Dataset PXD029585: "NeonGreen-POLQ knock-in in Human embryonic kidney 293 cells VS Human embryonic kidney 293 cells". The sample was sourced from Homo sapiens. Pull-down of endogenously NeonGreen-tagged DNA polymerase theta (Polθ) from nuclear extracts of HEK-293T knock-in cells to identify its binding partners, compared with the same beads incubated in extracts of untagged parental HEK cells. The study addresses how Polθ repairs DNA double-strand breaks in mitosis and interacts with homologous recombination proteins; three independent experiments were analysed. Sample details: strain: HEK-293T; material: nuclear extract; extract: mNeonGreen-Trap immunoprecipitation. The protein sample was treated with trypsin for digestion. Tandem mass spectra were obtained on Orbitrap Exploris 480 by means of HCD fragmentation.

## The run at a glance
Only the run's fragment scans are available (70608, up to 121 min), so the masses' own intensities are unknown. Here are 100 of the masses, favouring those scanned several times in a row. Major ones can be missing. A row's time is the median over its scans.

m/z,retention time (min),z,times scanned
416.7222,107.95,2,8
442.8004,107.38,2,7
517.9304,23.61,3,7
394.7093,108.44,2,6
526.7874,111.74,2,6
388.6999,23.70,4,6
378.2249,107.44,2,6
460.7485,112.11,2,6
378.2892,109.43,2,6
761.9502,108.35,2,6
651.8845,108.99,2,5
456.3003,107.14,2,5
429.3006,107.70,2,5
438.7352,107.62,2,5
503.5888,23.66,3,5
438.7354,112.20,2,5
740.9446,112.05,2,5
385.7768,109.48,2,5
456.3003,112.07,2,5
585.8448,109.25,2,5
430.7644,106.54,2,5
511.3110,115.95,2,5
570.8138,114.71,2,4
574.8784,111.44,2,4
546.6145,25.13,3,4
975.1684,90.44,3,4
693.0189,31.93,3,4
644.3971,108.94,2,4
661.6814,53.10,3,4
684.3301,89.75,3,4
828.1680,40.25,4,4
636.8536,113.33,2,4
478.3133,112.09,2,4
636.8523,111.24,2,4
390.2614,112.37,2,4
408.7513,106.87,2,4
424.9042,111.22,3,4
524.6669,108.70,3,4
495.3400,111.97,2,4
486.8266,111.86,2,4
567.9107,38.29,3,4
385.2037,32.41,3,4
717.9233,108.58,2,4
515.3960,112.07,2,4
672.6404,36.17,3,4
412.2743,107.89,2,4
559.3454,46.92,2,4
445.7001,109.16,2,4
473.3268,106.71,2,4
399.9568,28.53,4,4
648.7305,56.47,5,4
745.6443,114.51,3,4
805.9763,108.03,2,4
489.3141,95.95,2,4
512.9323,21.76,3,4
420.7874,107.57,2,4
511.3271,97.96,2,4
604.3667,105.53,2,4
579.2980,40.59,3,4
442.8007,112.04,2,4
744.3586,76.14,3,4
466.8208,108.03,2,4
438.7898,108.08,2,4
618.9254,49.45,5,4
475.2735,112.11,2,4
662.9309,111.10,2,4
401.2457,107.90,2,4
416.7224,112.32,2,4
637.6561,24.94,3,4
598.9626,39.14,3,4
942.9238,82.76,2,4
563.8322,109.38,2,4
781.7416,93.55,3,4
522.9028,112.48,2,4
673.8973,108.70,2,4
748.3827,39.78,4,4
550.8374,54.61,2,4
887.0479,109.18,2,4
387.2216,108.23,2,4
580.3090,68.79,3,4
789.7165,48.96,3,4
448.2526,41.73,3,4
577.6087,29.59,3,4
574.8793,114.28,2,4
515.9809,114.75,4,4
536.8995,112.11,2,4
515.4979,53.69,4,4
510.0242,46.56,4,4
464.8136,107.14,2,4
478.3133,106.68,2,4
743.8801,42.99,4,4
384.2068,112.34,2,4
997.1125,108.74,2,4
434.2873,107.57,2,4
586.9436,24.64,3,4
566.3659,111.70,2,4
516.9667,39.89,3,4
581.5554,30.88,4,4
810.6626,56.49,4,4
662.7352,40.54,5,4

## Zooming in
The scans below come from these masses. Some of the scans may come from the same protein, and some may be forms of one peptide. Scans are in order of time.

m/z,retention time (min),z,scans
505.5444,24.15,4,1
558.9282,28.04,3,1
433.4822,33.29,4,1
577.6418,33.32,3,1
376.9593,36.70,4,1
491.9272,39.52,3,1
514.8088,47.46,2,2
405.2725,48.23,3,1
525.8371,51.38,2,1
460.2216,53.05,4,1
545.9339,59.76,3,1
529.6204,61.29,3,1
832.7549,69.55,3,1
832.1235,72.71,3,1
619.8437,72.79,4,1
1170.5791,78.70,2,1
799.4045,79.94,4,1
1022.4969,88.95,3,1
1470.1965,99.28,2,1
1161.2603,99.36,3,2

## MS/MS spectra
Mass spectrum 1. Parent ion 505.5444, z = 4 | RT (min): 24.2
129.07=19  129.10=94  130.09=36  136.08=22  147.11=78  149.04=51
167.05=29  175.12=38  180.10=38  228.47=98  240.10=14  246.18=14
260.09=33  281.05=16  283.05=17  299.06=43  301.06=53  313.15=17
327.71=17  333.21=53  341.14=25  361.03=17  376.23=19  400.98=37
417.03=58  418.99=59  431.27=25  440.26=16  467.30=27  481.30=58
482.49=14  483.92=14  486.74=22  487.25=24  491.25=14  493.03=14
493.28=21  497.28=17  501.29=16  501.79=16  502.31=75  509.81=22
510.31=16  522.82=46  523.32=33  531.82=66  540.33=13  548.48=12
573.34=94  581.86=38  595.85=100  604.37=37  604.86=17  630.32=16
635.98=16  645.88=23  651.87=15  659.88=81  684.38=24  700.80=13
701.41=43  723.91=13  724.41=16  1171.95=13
Fragment assignments: [(175.12, "y1"), (327.71, "b5^2"), (376.23, "b6^2"), (431.27, "y3"), (440.26, "b11^3"), (481.30, "b8^2"), (501.29, "precursor-NH3^4"), (502.31, "y4"), (522.82, "b9-H2O^2"), (523.32, "b9-NH3^2"), (531.82, "b9^2"), (573.34, "y5"), (595.85, "b10^2"), (659.88, "b11^2"), (684.38, "y6-NH3"), (701.41, "y6"), (723.91, "b12^2"), (724.41, "b12^2 M+1")]
Leading candidate: RVIERPPLTQQQAAQKR
Estimated confidence: 99%
Competing matches: -
Protein: Nucleolar protein 8 (NOL8, Q76FK4)

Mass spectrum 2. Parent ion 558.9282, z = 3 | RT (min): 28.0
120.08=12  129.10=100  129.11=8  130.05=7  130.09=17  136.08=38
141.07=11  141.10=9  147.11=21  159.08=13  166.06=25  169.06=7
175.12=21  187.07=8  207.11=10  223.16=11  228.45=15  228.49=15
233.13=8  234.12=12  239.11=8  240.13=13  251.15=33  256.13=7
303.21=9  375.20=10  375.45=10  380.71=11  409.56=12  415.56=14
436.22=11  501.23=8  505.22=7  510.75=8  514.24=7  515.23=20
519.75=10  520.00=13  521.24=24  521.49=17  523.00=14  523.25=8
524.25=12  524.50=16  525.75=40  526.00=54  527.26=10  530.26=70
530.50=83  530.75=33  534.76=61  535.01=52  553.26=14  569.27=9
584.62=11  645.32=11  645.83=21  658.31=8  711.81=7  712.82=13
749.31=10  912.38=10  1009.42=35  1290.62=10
Fragment assignments: [(120.08, "imm(F)"), (129.10, "y1-H2O"), (130.09, "y1-NH3"), (147.11, "y1"), (223.16, "a2"), (251.15, "b2"), (505.22, "y9^2"), (515.23, "y5-H2O"), (553.26, "precursor-NH3^3"), (569.27, "y10^2"), (712.82, "y13^2"), (912.38, "y8"), (1009.42, "y9")]
Leading candidate: IHTGEKPFECPECGK
Estimated confidence: 90%
Competing matches: -
Protein: Zinc finger protein 1 homolog (ZFP1, Q6P2D0)

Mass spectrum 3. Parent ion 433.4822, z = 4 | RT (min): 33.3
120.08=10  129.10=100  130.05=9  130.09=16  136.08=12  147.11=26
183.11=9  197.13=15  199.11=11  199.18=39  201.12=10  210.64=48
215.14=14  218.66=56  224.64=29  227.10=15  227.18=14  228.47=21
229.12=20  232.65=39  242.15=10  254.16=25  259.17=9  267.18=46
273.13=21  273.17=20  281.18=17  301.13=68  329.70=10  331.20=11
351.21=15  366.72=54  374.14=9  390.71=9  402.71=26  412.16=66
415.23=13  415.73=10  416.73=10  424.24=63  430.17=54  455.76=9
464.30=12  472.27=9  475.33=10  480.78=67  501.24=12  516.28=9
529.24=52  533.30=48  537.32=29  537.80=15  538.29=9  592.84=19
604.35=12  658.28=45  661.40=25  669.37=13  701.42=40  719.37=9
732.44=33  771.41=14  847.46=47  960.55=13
Fragment assignments: [(129.10, "y1-H2O"), (130.09, "y1-NH3"), (136.08, "imm(Y)"), (147.11, "y1"), (199.18, "int IL-CO"), (201.12, "int EV-CO"), (227.18, "int IL"), (229.12, "int EV"), (273.13, "a2"), (301.13, "b2"), (331.20, "y5^2"), (366.72, "y6^2"), (412.16, "b3-H2O"), (415.23, "y3-NH3"), (415.73, "y7-NH3^2"), (424.24, "y7^2"), (430.17, "b3"), (472.27, "y8-NH3^2"), (480.78, "y8^2"), (501.24, "a4"), (516.28, "y4-NH3"), (529.24, "b4"), (533.30, "y4"), (537.32, "y9^2"), (592.84, "y10-H2O^2"), (658.28, "b5"), (661.40, "y5"), (732.44, "y6"), (847.46, "y7"), (960.55, "y8")]
Leading candidate: HYEVEILDAKTREK
Estimated confidence: 99%
Competing matches: -
Protein: Very-long-chain enoyl-CoA reductase (TECR, Q9NZ01)

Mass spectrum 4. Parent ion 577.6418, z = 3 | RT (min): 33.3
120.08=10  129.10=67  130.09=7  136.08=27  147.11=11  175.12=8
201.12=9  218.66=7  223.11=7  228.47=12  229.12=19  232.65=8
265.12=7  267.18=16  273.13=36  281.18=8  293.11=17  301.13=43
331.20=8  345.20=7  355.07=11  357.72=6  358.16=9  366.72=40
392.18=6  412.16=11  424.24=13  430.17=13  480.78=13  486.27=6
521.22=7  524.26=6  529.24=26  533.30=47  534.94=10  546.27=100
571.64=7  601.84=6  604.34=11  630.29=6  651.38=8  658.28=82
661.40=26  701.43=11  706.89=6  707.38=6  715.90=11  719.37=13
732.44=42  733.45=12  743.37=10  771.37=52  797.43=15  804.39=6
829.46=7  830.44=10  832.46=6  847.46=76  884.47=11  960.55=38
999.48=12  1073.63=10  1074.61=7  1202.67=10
The same neutral mass as scan 3, in a different charge state and at about the same time. The peaks in common include scan 3's y5, y5^2, y6, y6^2, y7, y7^2, y8 and y8^2.
Fragment assignments: [(129.10, "y1-H2O"), (130.09, "y1-NH3"), (136.08, "imm(Y)"), (147.11, "y1"), (201.12, "int EV-CO"), (229.12, "int EV"), (265.12, "int YE-CO"), (273.13, "a2"), (293.11, "int YE"), (301.13, "b2"), (331.20, "y5^2"), (357.72, "y6-H2O^2"), (358.16, "int EVE"), (366.72, "y6^2"), (392.18, "int YEV"), (412.16, "b3-H2O"), (424.24, "y7^2"), (430.17, "b3"), (480.78, "y8^2"), (529.24, "b4"), (533.30, "y4"), (571.64, "precursor-H2O^3"), (601.84, "y10^2"), (630.29, "a5"), (651.38, "y11^2"), (658.28, "b5"), (661.40, "y5"), (706.89, "y12-H2O^2"), (707.38, "y12-NH3^2"), (715.90, "y12^2"), (732.44, "y6"), (743.37, "a6"), (771.37, "b6"), (797.43, "y13^2"), (829.46, "y7-H2O"), (830.44, "y7-NH3"), (847.46, "y7"), (960.55, "y8"), (999.48, "b8"), (1073.63, "y9"), (1202.67, "y10")]
Leading candidate: HYEVEILDAKTREK
Estimated confidence: 99%
Competing matches: -
Protein: Very-long-chain enoyl-CoA reductase (TECR, Q9NZ01)

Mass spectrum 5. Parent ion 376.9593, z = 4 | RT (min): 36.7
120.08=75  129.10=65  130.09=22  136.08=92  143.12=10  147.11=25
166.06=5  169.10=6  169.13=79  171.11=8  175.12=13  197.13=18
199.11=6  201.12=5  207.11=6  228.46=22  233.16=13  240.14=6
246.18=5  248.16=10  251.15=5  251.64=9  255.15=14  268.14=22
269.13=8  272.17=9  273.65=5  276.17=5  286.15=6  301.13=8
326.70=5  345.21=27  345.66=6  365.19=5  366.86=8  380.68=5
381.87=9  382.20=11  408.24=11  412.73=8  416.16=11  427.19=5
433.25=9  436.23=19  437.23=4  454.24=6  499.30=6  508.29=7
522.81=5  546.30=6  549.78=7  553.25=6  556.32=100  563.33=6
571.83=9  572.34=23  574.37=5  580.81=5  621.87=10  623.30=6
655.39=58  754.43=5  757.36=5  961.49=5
Fragment assignments: [(120.08, "imm(F)"), (129.10, "y1-H2O"), (130.09, "y1-NH3"), (136.08, "imm(Y)"), (147.11, "y1"), (248.16, "y2"), (251.64, "b4-NH3^2"), (276.17, "b2"), (345.21, "y3"), (380.68, "y6^2"), (416.16, "int HYD"), (433.25, "b7-NH3^2"), (437.23, "y7^2"), (580.81, "b9^2"), (623.30, "y5")]
Leading candidate: KFKDIIHYDPTK
Estimated confidence: 99%
Competing matches: -
Protein: Nucleolar protein 8 (NOL8, Q76FK4)

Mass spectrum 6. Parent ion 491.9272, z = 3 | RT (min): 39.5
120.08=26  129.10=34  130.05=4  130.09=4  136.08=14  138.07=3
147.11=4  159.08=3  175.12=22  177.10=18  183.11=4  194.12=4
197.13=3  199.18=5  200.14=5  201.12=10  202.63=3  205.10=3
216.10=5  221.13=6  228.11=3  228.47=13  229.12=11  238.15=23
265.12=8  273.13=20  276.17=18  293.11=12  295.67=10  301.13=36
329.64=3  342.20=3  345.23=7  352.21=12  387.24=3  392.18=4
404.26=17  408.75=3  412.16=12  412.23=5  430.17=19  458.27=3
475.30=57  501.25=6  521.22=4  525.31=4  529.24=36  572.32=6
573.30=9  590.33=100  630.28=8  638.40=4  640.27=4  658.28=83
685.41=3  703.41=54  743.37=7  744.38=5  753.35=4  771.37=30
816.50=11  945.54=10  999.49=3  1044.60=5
Against scan 3, this peptide measures about 257.14 Da lighter. The peaks in common include that scan's b2, b3, b4 and b5. Shifted by that mass, divided by the ion's charge: scan 3's y4 to 276.17 (y2 here), y5 to 404.26 (y3 here), y5^2 to 202.63 (y3^2 here), y6 to 475.30 (y4 here), y6^2 to 238.15 (y4^2 here).
Fragment assignments: [(136.08, "imm(Y)"), (175.12, "y1"), (194.12, "y3-NH3^2"), (200.14, "int AK"), (201.12, "int EV-CO"), (202.63, "y3^2"), (229.12, "int EV"), (238.15, "y4^2"), (265.12, "int YE-CO"), (273.13, "a2"), (276.17, "y2"), (293.11, "int YE"), (295.67, "y5^2"), (301.13, "b2"), (329.64, "b5^2"), (342.20, "int VEI"), (352.21, "y6^2"), (387.24, "y3-NH3"), (392.18, "int YEV"), (404.26, "y3"), (408.75, "y7^2"), (412.16, "b3-H2O"), (430.17, "b3"), (458.27, "y4-NH3"), (475.30, "y4"), (501.25, "a4"), (521.22, "int YEVE"), (529.24, "b4"), (572.32, "y5-H2O"), (573.30, "y5-NH3"), (590.33, "y5"), (630.28, "a5"), (640.27, "b5-H2O"), (658.28, "b5"), (703.41, "y6"), (743.37, "a6"), (753.35, "b6-H2O"), (771.37, "b6"), (816.50, "y7"), (945.54, "y8"), (1044.60, "y9")]
Leading candidate: HYEVEILDAKTR
Estimated confidence: 99%
Competing matches: -
Protein: Very-long-chain enoyl-CoA reductase (TECR, Q9NZ01)

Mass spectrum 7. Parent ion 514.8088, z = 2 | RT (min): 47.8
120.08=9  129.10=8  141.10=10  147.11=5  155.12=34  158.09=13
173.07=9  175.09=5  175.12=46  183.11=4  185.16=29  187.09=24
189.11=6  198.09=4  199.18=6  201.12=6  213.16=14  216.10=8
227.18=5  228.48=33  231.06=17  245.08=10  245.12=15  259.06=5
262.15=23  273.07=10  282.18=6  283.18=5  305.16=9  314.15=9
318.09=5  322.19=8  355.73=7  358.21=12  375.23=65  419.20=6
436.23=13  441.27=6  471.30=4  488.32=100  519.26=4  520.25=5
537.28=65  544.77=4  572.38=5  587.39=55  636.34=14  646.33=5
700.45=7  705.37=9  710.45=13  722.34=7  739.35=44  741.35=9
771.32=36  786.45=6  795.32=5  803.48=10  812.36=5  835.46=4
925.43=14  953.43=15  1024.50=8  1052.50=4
Fragment assignments: nothing assigned
Leading candidate: no reliable match

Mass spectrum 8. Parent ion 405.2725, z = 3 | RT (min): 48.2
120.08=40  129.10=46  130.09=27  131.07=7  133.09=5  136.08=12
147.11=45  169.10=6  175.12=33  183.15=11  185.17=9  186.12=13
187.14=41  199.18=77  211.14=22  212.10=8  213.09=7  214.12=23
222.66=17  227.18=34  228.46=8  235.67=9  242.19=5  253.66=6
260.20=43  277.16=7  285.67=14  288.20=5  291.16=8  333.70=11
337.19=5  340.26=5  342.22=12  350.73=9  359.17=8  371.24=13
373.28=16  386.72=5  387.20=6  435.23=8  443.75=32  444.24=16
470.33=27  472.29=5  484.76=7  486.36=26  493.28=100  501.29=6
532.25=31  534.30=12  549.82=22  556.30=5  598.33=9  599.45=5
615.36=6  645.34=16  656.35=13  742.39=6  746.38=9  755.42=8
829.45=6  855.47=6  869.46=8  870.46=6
Fragment assignments: [(120.08, "imm(F)"), (129.10, "b2^2"), (130.09, "y1-NH3"), (147.11, "y1"), (187.14, "y3^2"), (242.19, "y2-H2O"), (260.20, "y2"), (340.26, "int ILL"), (359.17, "int PNF"), (373.28, "y3"), (486.36, "y4"), (598.33, "b5-NH3"), (599.45, "y5"), (615.36, "b5")]
Leading candidate: KKPNFILLLK
Estimated confidence: 99%
Competing matches: -
Protein: Protein ARV1 (ARV1, Q9H2C2)

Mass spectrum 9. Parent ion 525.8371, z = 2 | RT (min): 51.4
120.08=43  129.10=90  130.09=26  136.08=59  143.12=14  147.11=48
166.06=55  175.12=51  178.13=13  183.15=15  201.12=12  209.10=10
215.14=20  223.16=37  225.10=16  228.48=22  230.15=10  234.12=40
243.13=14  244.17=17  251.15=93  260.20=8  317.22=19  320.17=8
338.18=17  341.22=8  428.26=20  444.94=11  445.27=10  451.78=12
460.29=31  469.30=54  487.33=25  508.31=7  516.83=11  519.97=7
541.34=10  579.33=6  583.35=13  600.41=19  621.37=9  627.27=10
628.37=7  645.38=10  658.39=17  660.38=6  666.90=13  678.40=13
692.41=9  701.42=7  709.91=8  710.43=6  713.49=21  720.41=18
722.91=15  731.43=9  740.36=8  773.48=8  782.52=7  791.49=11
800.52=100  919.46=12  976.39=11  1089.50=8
Fragment assignments: [(129.10, "y1-H2O"), (130.09, "y1-NH3"), (147.11, "y1"), (201.12, "int SL"), (223.16, "a2"), (225.10, "int HS"), (244.17, "y5^2"), (251.15, "b2"), (260.20, "y2"), (317.22, "y3"), (320.17, "b3-H2O"), (338.18, "b3"), (460.29, "y9-H2O^2"), (469.30, "y9^2"), (487.33, "y5"), (516.83, "precursor-H2O^2"), (600.41, "y6"), (621.37, "b6"), (713.49, "y7"), (800.52, "y8")]
Leading candidate: LHSLIGLGIK
Estimated confidence: 99%
Competing matches: -
Protein: Nucleolar protein 8 (NOL8, Q76FK4)

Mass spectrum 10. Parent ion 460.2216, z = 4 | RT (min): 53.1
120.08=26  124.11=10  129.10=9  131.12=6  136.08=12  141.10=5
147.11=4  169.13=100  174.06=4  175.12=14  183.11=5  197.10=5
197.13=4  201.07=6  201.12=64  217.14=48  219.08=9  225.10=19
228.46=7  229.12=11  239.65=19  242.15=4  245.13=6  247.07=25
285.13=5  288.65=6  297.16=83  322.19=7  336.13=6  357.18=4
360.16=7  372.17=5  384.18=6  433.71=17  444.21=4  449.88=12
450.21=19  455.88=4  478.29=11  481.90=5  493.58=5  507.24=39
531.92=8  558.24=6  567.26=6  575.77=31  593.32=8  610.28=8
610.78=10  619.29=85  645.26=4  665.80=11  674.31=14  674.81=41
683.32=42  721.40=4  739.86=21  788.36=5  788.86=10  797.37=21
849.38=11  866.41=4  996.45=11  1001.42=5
Fragment assignments: [(120.08, "imm(F)"), (175.12, "y1"), (197.10, "int SH-CO"), (201.12, "int DL-CO"), (217.14, "a2"), (219.08, "int MD-CO"), (225.10, "int SH"), (229.12, "int DL"), (239.65, "y3^2"), (242.15, "int LQ"), (245.13, "b2"), (247.07, "int MD"), (285.13, "int HF"), (288.65, "y4-NH3^2"), (297.16, "y4^2"), (322.19, "y2"), (357.18, "int DLQ"), (360.16, "b3"), (372.17, "int SHF"), (384.18, "y9^3"), (433.71, "y7^2"), (444.21, "int DLQS"), (455.88, "y11^3"), (478.29, "y3"), (493.58, "y12^3"), (507.24, "y8^2"), (531.92, "y13^3"), (567.26, "y9-NH3^2"), (575.77, "y9^2"), (593.32, "y4"), (610.28, "y10-H2O^2"), (610.78, "y10-NH3^2"), (619.29, "y10^2"), (674.31, "y11-H2O^2"), (674.81, "y11-NH3^2"), (683.32, "y11^2"), (739.86, "y12^2"), (788.86, "y13-NH3^2"), (797.37, "y13^2"), (849.38, "y7-NH3"), (866.41, "y7"), (996.45, "y8-NH3")]
Leading candidate: LMDLQSHFGTDDRFR
Estimated confidence: 99%
Competing matches: -
Protein: Nucleolar protein 8 (NOL8, Q76FK4)

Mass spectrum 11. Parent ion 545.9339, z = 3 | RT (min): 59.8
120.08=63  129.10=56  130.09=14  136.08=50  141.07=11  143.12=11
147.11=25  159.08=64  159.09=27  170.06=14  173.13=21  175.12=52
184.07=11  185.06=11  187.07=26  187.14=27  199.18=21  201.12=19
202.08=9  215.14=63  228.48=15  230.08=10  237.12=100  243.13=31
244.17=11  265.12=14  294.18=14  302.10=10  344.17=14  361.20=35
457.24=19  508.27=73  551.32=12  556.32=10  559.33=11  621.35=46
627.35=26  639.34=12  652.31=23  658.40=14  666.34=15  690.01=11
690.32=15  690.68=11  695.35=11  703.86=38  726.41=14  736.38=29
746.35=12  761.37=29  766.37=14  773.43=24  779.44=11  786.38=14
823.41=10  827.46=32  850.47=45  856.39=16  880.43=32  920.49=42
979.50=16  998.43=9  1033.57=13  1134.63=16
Fragment assignments: [(120.08, "imm(F)"), (159.09, "imm(W)"), (175.12, "y1"), (202.08, "a2"), (230.08, "b2"), (344.17, "y2-NH3"), (361.20, "y2"), (508.27, "y3"), (621.35, "y4"), (639.34, "y10^2"), (695.35, "y11-NH3^2"), (703.86, "y11^2"), (736.38, "y5"), (761.37, "y12^2"), (823.41, "y6"), (880.43, "y7"), (998.43, "b9-NH3")]
Leading candidate: NDERLQGSDLFWR
Estimated confidence: 99%
Competing matches: -
Protein: Nucleolar protein 8 (NOL8, Q76FK4)
Apparently also in the isolation window: DADSITLFDVQQKR (3+, m/z 545.95): b2 187.07, b3 302.10, y5 658.40, y6 773.43, y7 920.49, y8 1033.57, y9 1134.63

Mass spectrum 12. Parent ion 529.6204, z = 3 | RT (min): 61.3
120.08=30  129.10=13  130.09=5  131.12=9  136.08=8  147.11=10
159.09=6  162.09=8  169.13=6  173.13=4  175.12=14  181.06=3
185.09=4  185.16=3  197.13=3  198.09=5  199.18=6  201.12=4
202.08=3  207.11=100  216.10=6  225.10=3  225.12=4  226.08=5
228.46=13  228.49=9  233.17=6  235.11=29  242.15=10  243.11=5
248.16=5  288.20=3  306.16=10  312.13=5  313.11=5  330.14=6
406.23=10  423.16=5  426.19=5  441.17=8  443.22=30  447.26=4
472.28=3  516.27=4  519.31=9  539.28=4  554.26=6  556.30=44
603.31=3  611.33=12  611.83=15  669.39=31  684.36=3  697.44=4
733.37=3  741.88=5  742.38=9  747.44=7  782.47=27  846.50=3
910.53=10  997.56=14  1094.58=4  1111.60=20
Fragment assignments: [(120.08, "imm(F)"), (175.12, "y1"), (198.09, "int SQ-H2O"), (202.08, "int NS"), (207.11, "a2"), (216.10, "int SQ"), (235.11, "b2"), (242.15, "int IQ"), (243.11, "int QN"), (306.16, "y2"), (330.14, "int QNS"), (426.19, "y3-NH3"), (443.22, "y3"), (447.26, "y7-NH3^2"), (539.28, "y4-NH3"), (556.30, "y4"), (611.33, "y10-H2O^2"), (611.83, "y10-NH3^2"), (669.39, "y5"), (782.47, "y6"), (910.53, "y7"), (997.56, "y8"), (1094.58, "y9-NH3"), (1111.60, "y9")]
Leading candidate: SFIQNSQLIIHMR
Estimated confidence: 99%
Competing matches: -
Protein: Zinc finger protein 1 homolog (ZFP1, Q6P2D0)

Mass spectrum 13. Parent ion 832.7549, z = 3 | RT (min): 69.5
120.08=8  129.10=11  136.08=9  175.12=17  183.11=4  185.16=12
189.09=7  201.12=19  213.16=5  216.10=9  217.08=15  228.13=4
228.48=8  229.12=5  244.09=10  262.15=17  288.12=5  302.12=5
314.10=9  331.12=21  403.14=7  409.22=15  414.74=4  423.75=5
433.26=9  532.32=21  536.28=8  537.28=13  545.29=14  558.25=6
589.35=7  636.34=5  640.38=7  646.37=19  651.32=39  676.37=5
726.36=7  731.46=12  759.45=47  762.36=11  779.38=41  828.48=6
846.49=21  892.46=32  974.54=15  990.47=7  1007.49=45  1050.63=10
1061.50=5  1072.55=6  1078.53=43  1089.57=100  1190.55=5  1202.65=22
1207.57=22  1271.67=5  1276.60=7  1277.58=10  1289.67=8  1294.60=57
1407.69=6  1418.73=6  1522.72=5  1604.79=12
Fragment assignments: [(120.08, "imm(F)"), (136.08, "imm(Y)"), (175.12, "y1"), (183.11, "int LS-H2O"), (189.09, "int SE-CO"), (201.12, "int LS"), (216.10, "int SQ"), (217.08, "int SE"), (228.13, "int GGL"), (229.12, "int DI"), (244.09, "int QD"), (262.15, "y2"), (288.12, "int SEA"), (331.12, "int SQD"), (403.14, "int SEAD"), (409.22, "y3"), (414.74, "b8-H2O^2"), (423.75, "b8^2"), (433.26, "b3"), (532.32, "b4"), (536.28, "b10-H2O^2"), (537.28, "y4"), (545.29, "b10^2"), (589.35, "b5"), (636.34, "b12-H2O^2"), (646.37, "b6"), (651.32, "y5"), (759.45, "b7"), (762.36, "y6-NH3"), (779.38, "y6"), (828.48, "b8-H2O"), (846.49, "b8"), (892.46, "y7"), (974.54, "b9"), (990.47, "y8-NH3"), (1007.49, "y8"), (1061.50, "y9-NH3"), (1072.55, "b10-NH3"), (1078.53, "y9"), (1089.57, "b10"), (1190.55, "y10-NH3"), (1202.65, "b11"), (1207.57, "y10"), (1271.67, "b12-H2O"), (1276.60, "y11-H2O"), (1277.58, "y11-NH3"), (1289.67, "b12"), (1294.60, "y11"), (1407.69, "y12"), (1418.73, "b13"), (1522.72, "y13"), (1604.79, "b15")]
Leading candidate: RLYVGGLSQDISEADLQNQFSR
Estimated confidence: 99%
Competing matches: -
Protein: Nucleolar protein 8 (NOL8, Q76FK4)

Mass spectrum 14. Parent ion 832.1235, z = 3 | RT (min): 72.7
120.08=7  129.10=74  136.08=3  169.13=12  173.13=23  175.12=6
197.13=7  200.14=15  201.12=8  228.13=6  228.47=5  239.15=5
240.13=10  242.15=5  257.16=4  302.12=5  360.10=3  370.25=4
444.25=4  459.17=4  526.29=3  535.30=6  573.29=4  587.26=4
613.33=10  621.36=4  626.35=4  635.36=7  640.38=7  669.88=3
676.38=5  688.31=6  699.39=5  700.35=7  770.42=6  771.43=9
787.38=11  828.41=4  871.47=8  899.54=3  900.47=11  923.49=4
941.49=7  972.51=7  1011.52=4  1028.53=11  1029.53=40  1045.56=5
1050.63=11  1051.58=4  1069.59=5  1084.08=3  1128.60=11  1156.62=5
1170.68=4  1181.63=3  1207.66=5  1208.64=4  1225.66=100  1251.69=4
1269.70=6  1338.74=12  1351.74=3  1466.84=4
Fragment assignments: [(120.08, "imm(F)"), (136.08, "imm(Y)"), (169.13, "int PV-CO"), (173.13, "a2"), (175.12, "y1"), (197.13, "int PV"), (201.12, "b2"), (242.15, "int LQ"), (257.16, "int QK"), (360.10, "int DED"), (370.25, "int LQK"), (444.25, "b4"), (459.17, "int DEDV"), (573.29, "b5"), (613.33, "y11^2"), (626.35, "b11-H2O^2"), (635.36, "b11^2"), (669.88, "y12^2"), (688.31, "b6"), (699.39, "y5"), (770.42, "y6"), (787.38, "b7"), (871.47, "y7"), (900.47, "b8"), (972.51, "y8"), (1028.53, "b9"), (1029.53, "y9"), (1128.60, "y10"), (1156.62, "b10"), (1207.66, "y11-H2O"), (1208.64, "y11-NH3"), (1225.66, "y11"), (1251.69, "b11-H2O"), (1269.70, "b11"), (1338.74, "y12"), (1466.84, "y13")]
Leading candidate: SLKDEDVLQKLPVGTTATLYFR
Estimated confidence: 99%
Competing matches: -
Protein: Very-long-chain enoyl-CoA reductase (TECR, Q9NZ01)

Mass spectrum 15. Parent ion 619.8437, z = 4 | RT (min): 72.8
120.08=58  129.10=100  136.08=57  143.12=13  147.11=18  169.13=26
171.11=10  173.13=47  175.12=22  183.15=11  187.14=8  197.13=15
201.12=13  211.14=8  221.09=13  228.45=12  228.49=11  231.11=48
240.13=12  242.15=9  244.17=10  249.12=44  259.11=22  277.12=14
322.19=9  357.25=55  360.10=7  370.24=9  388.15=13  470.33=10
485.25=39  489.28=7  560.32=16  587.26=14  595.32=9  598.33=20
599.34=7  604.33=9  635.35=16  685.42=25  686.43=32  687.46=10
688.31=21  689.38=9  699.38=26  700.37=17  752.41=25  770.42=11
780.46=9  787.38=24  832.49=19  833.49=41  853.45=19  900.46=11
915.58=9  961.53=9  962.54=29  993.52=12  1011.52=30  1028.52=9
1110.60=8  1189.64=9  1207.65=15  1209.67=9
Fragment assignments: nothing assigned
Leading candidate: unidentified

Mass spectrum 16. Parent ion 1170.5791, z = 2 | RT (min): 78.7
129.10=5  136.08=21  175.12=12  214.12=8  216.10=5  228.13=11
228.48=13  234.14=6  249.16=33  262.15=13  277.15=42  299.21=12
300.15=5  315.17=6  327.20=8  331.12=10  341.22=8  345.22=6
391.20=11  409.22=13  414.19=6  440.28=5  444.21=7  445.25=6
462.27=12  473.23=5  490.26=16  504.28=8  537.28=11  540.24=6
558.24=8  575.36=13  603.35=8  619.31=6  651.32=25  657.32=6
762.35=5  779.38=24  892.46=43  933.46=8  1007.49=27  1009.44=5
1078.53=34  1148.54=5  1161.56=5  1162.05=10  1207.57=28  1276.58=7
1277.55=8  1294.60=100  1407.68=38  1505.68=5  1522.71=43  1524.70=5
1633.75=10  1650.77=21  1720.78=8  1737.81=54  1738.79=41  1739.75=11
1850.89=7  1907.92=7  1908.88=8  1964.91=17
Relative to scan 13, this peptide measures about 156.10 Da lighter. Shared peaks include scan 13's y6, y7, y8, y9, y10, y11, y12 and y13. Moved by the same mass: scan 13's b3 to 277.15 (b2 here), b6 to 490.26 (b5 here), b7 to 603.35 (b6 here), b10 to 933.46 (b9 here).
Fragment assignments: [(136.08, "imm(Y)"), (175.12, "y1"), (214.12, "int VGG"), (216.10, "int SQ"), (228.13, "int GGL"), (249.16, "a2"), (262.15, "y2"), (277.15, "b2"), (300.15, "int ADL"), (315.17, "int GGLS"), (327.20, "int VGGL"), (331.12, "int SQD"), (409.22, "y3"), (444.21, "int LSQD"), (462.27, "a5"), (490.26, "b5"), (537.28, "y4"), (575.36, "a6"), (603.35, "b6"), (651.32, "y5"), (762.35, "y6-NH3"), (779.38, "y6"), (892.46, "y7"), (933.46, "b9"), (1007.49, "y8"), (1078.53, "y9"), (1161.56, "precursor-H2O^2"), (1162.05, "precursor-NH3^2"), (1207.57, "y10"), (1276.58, "y11-H2O"), (1294.60, "y11"), (1407.68, "y12"), (1505.68, "y13-NH3"), (1522.71, "y13"), (1633.75, "y14-NH3"), (1650.77, "y14"), (1720.78, "y15-NH3"), (1737.81, "y15"), (1850.89, "y16"), (1907.92, "y17"), (1964.91, "y18")]
Leading candidate: LYVGGLSQDISEADLQNQFSR
Estimated confidence: 99%
Competing matches: -
Protein: Nucleolar protein 8 (NOL8, Q76FK4)

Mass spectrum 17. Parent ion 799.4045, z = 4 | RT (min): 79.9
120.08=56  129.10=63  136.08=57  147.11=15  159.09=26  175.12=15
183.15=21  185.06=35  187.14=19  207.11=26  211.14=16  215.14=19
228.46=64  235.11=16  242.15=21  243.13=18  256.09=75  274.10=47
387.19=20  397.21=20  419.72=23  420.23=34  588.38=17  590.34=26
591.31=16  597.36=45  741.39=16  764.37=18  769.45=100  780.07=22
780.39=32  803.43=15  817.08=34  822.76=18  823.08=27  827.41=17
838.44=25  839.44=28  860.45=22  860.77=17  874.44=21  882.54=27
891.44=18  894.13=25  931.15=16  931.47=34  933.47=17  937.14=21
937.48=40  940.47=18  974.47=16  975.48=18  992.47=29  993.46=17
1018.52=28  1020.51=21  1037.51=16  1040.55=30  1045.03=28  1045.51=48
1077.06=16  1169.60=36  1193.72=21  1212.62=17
Fragment assignments: [(120.08, "imm(F)"), (129.10, "y1-H2O"), (147.11, "y1"), (159.09, "imm(W)"), (590.34, "y5"), (974.47, "b9-H2O"), (992.47, "b9"), (1045.03, "y19^2")]
Leading candidate: KIGEDFSNTIPISSLTWELEGGNDPMSKK isolated at M+1
Estimated confidence: 40%
Competing matches: KIGEDFSNTIPISSLTWELEGGN(+0.98)DPMSKK (confidence 5%)
A deamidated peptide is hard to tell from a heavier isotope of the unmodified one.
Protein: Nucleolar protein 8 (NOL8, Q76FK4), if the peptide is right

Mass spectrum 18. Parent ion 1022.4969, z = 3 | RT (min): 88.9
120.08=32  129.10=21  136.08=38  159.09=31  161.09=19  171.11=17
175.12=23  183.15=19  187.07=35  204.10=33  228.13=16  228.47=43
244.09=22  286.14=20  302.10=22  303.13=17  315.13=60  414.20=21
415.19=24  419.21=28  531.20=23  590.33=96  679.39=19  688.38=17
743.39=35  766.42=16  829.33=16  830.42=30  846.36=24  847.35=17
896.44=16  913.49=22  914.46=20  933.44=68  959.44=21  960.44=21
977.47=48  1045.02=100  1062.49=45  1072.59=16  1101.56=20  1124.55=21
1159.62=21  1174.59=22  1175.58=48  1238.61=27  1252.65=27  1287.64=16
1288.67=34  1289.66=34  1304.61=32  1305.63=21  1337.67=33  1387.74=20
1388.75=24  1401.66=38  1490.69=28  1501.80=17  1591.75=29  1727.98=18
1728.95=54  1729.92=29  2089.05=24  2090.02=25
Fragment assignments: [(120.08, "imm(F)"), (129.10, "y1-H2O"), (159.09, "imm(W)"), (171.11, "b2"), (187.07, "int GE"), (244.09, "int EGG"), (302.10, "int GED"), (303.13, "int SNT"), (415.19, "b4"), (590.33, "y5"), (846.36, "b8-H2O"), (847.35, "b8-NH3"), (896.44, "y16^2"), (933.44, "y9"), (959.44, "b9-H2O"), (960.44, "b9-NH3"), (977.47, "b9"), (1045.02, "y19^2"), (1062.49, "y10"), (1101.56, "y20^2"), (1175.58, "y11"), (1252.65, "y23^2"), (1304.61, "y12"), (1490.69, "y13"), (1591.75, "y14"), (2089.05, "y19")]
Leading candidate: IGEDFSNTIPISSLTWELEGGNDPMSKK
Estimated confidence: 90%
Competing matches: -
Protein: Nucleolar protein 8 (NOL8, Q76FK4)
Apparently also in the isolation window: ATENDIYNFFSPLNPM(+15.99)R (2+, m/z 1022.98): y1 175.12, y3 419.21, b5 531.20, y6 743.39, y7 830.42, y9 1124.55, y10 1238.61, y11 1401.66

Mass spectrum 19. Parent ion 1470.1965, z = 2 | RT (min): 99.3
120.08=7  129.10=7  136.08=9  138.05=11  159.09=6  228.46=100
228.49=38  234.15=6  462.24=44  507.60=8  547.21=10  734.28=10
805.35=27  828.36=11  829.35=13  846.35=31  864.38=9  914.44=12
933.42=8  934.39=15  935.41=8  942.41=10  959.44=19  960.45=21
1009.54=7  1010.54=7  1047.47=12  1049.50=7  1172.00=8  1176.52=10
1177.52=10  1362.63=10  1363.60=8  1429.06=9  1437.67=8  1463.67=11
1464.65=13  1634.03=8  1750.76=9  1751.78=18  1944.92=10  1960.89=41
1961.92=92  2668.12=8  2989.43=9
Fragment assignments: [(120.08, "imm(F)"), (129.10, "y1-H2O"), (159.09, "imm(W)"), (234.15, "y2"), (462.24, "y4"), (805.35, "y8"), (846.35, "b8-H2O"), (864.38, "b8"), (934.39, "y9"), (959.44, "b9-H2O"), (960.45, "b9-NH3"), (1047.47, "y10"), (1176.52, "y11"), (1177.52, "y11 M+1"), (1463.67, "y13"), (1750.76, "y16")]
Leading candidate: IGEDFSNTIPISSLTWELEGGNDPMSK isolated at M+2
Estimated confidence: 90%
Competing matches: -
Protein: Nucleolar protein 8 (NOL8, Q76FK4)

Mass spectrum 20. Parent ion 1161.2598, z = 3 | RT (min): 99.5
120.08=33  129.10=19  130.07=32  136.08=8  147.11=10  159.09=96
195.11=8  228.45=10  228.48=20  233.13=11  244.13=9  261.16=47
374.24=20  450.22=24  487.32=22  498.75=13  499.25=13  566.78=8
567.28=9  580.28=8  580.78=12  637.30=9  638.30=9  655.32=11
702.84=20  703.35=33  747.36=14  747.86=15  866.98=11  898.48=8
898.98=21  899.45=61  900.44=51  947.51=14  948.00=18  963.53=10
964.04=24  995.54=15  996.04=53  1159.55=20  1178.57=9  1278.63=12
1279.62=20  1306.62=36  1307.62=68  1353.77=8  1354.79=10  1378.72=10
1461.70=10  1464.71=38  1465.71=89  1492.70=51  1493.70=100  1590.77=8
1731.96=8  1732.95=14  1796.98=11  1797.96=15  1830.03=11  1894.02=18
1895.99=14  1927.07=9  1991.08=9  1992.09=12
Fragment assignments: nothing assigned
Leading candidate: no reliable match

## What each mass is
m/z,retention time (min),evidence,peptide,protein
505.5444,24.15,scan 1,RVIERPPLTQQQAAQKR,NOL8
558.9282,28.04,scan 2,IHTGEKPFECPECGK,ZFP1
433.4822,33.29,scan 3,HYEVEILDAKTREK,TECR
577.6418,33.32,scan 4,HYEVEILDAKTREK,TECR
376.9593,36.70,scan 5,KFKDIIHYDPTK,NOL8
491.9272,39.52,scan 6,HYEVEILDAKTR,TECR
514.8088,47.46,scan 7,unknown,-
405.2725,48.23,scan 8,KKPNFILLLK,ARV1
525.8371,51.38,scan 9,LHSLIGLGIK,NOL8
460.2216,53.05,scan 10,LMDLQSHFGTDDRFR,NOL8
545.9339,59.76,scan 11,NDERLQGSDLFWR,NOL8
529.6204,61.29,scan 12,SFIQNSQLIIHMR,ZFP1
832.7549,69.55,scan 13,RLYVGGLSQDISEADLQNQFSR,NOL8
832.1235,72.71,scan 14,SLKDEDVLQKLPVGTTATLYFR,TECR
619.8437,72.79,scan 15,unknown,-
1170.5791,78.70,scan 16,LYVGGLSQDISEADLQNQFSR,NOL8
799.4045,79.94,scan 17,KIGEDFSNTIPISSLTWELEGGNDPMSKK isolated at M+1 (only a guess),"NOL8, if the peptide is right"
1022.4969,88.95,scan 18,IGEDFSNTIPISSLTWELEGGNDPMSKK,NOL8
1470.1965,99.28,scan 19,IGEDFSNTIPISSLTWELEGGNDPMSK isolated at M+2,NOL8
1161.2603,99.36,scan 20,unknown,-

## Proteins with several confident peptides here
- Scans 1, 5, 9, 10, 11, 13, 16, 18 and 19: 9 peptides of Nucleolar protein 8 (NOL8, Q76FK4). These scans cover residues 9-30, 178-205, 241-257, 348-357, 866-880, 940-951 and 1119-1131 of its 1167 residues. Scan 17 may belong here too.
- Scans 2 and 12: 2 peptides of Zinc finger protein 1 homolog (ZFP1, Q6P2D0). These scans cover residues 233-247 and 332-344 of its 407 residues.
- Scans 3, 4, 6 and 14: 3 peptides of Very-long-chain enoyl-CoA reductase (TECR, Q9NZ01). These scans cover residues 3-16 and 58-79 of its 308 residues.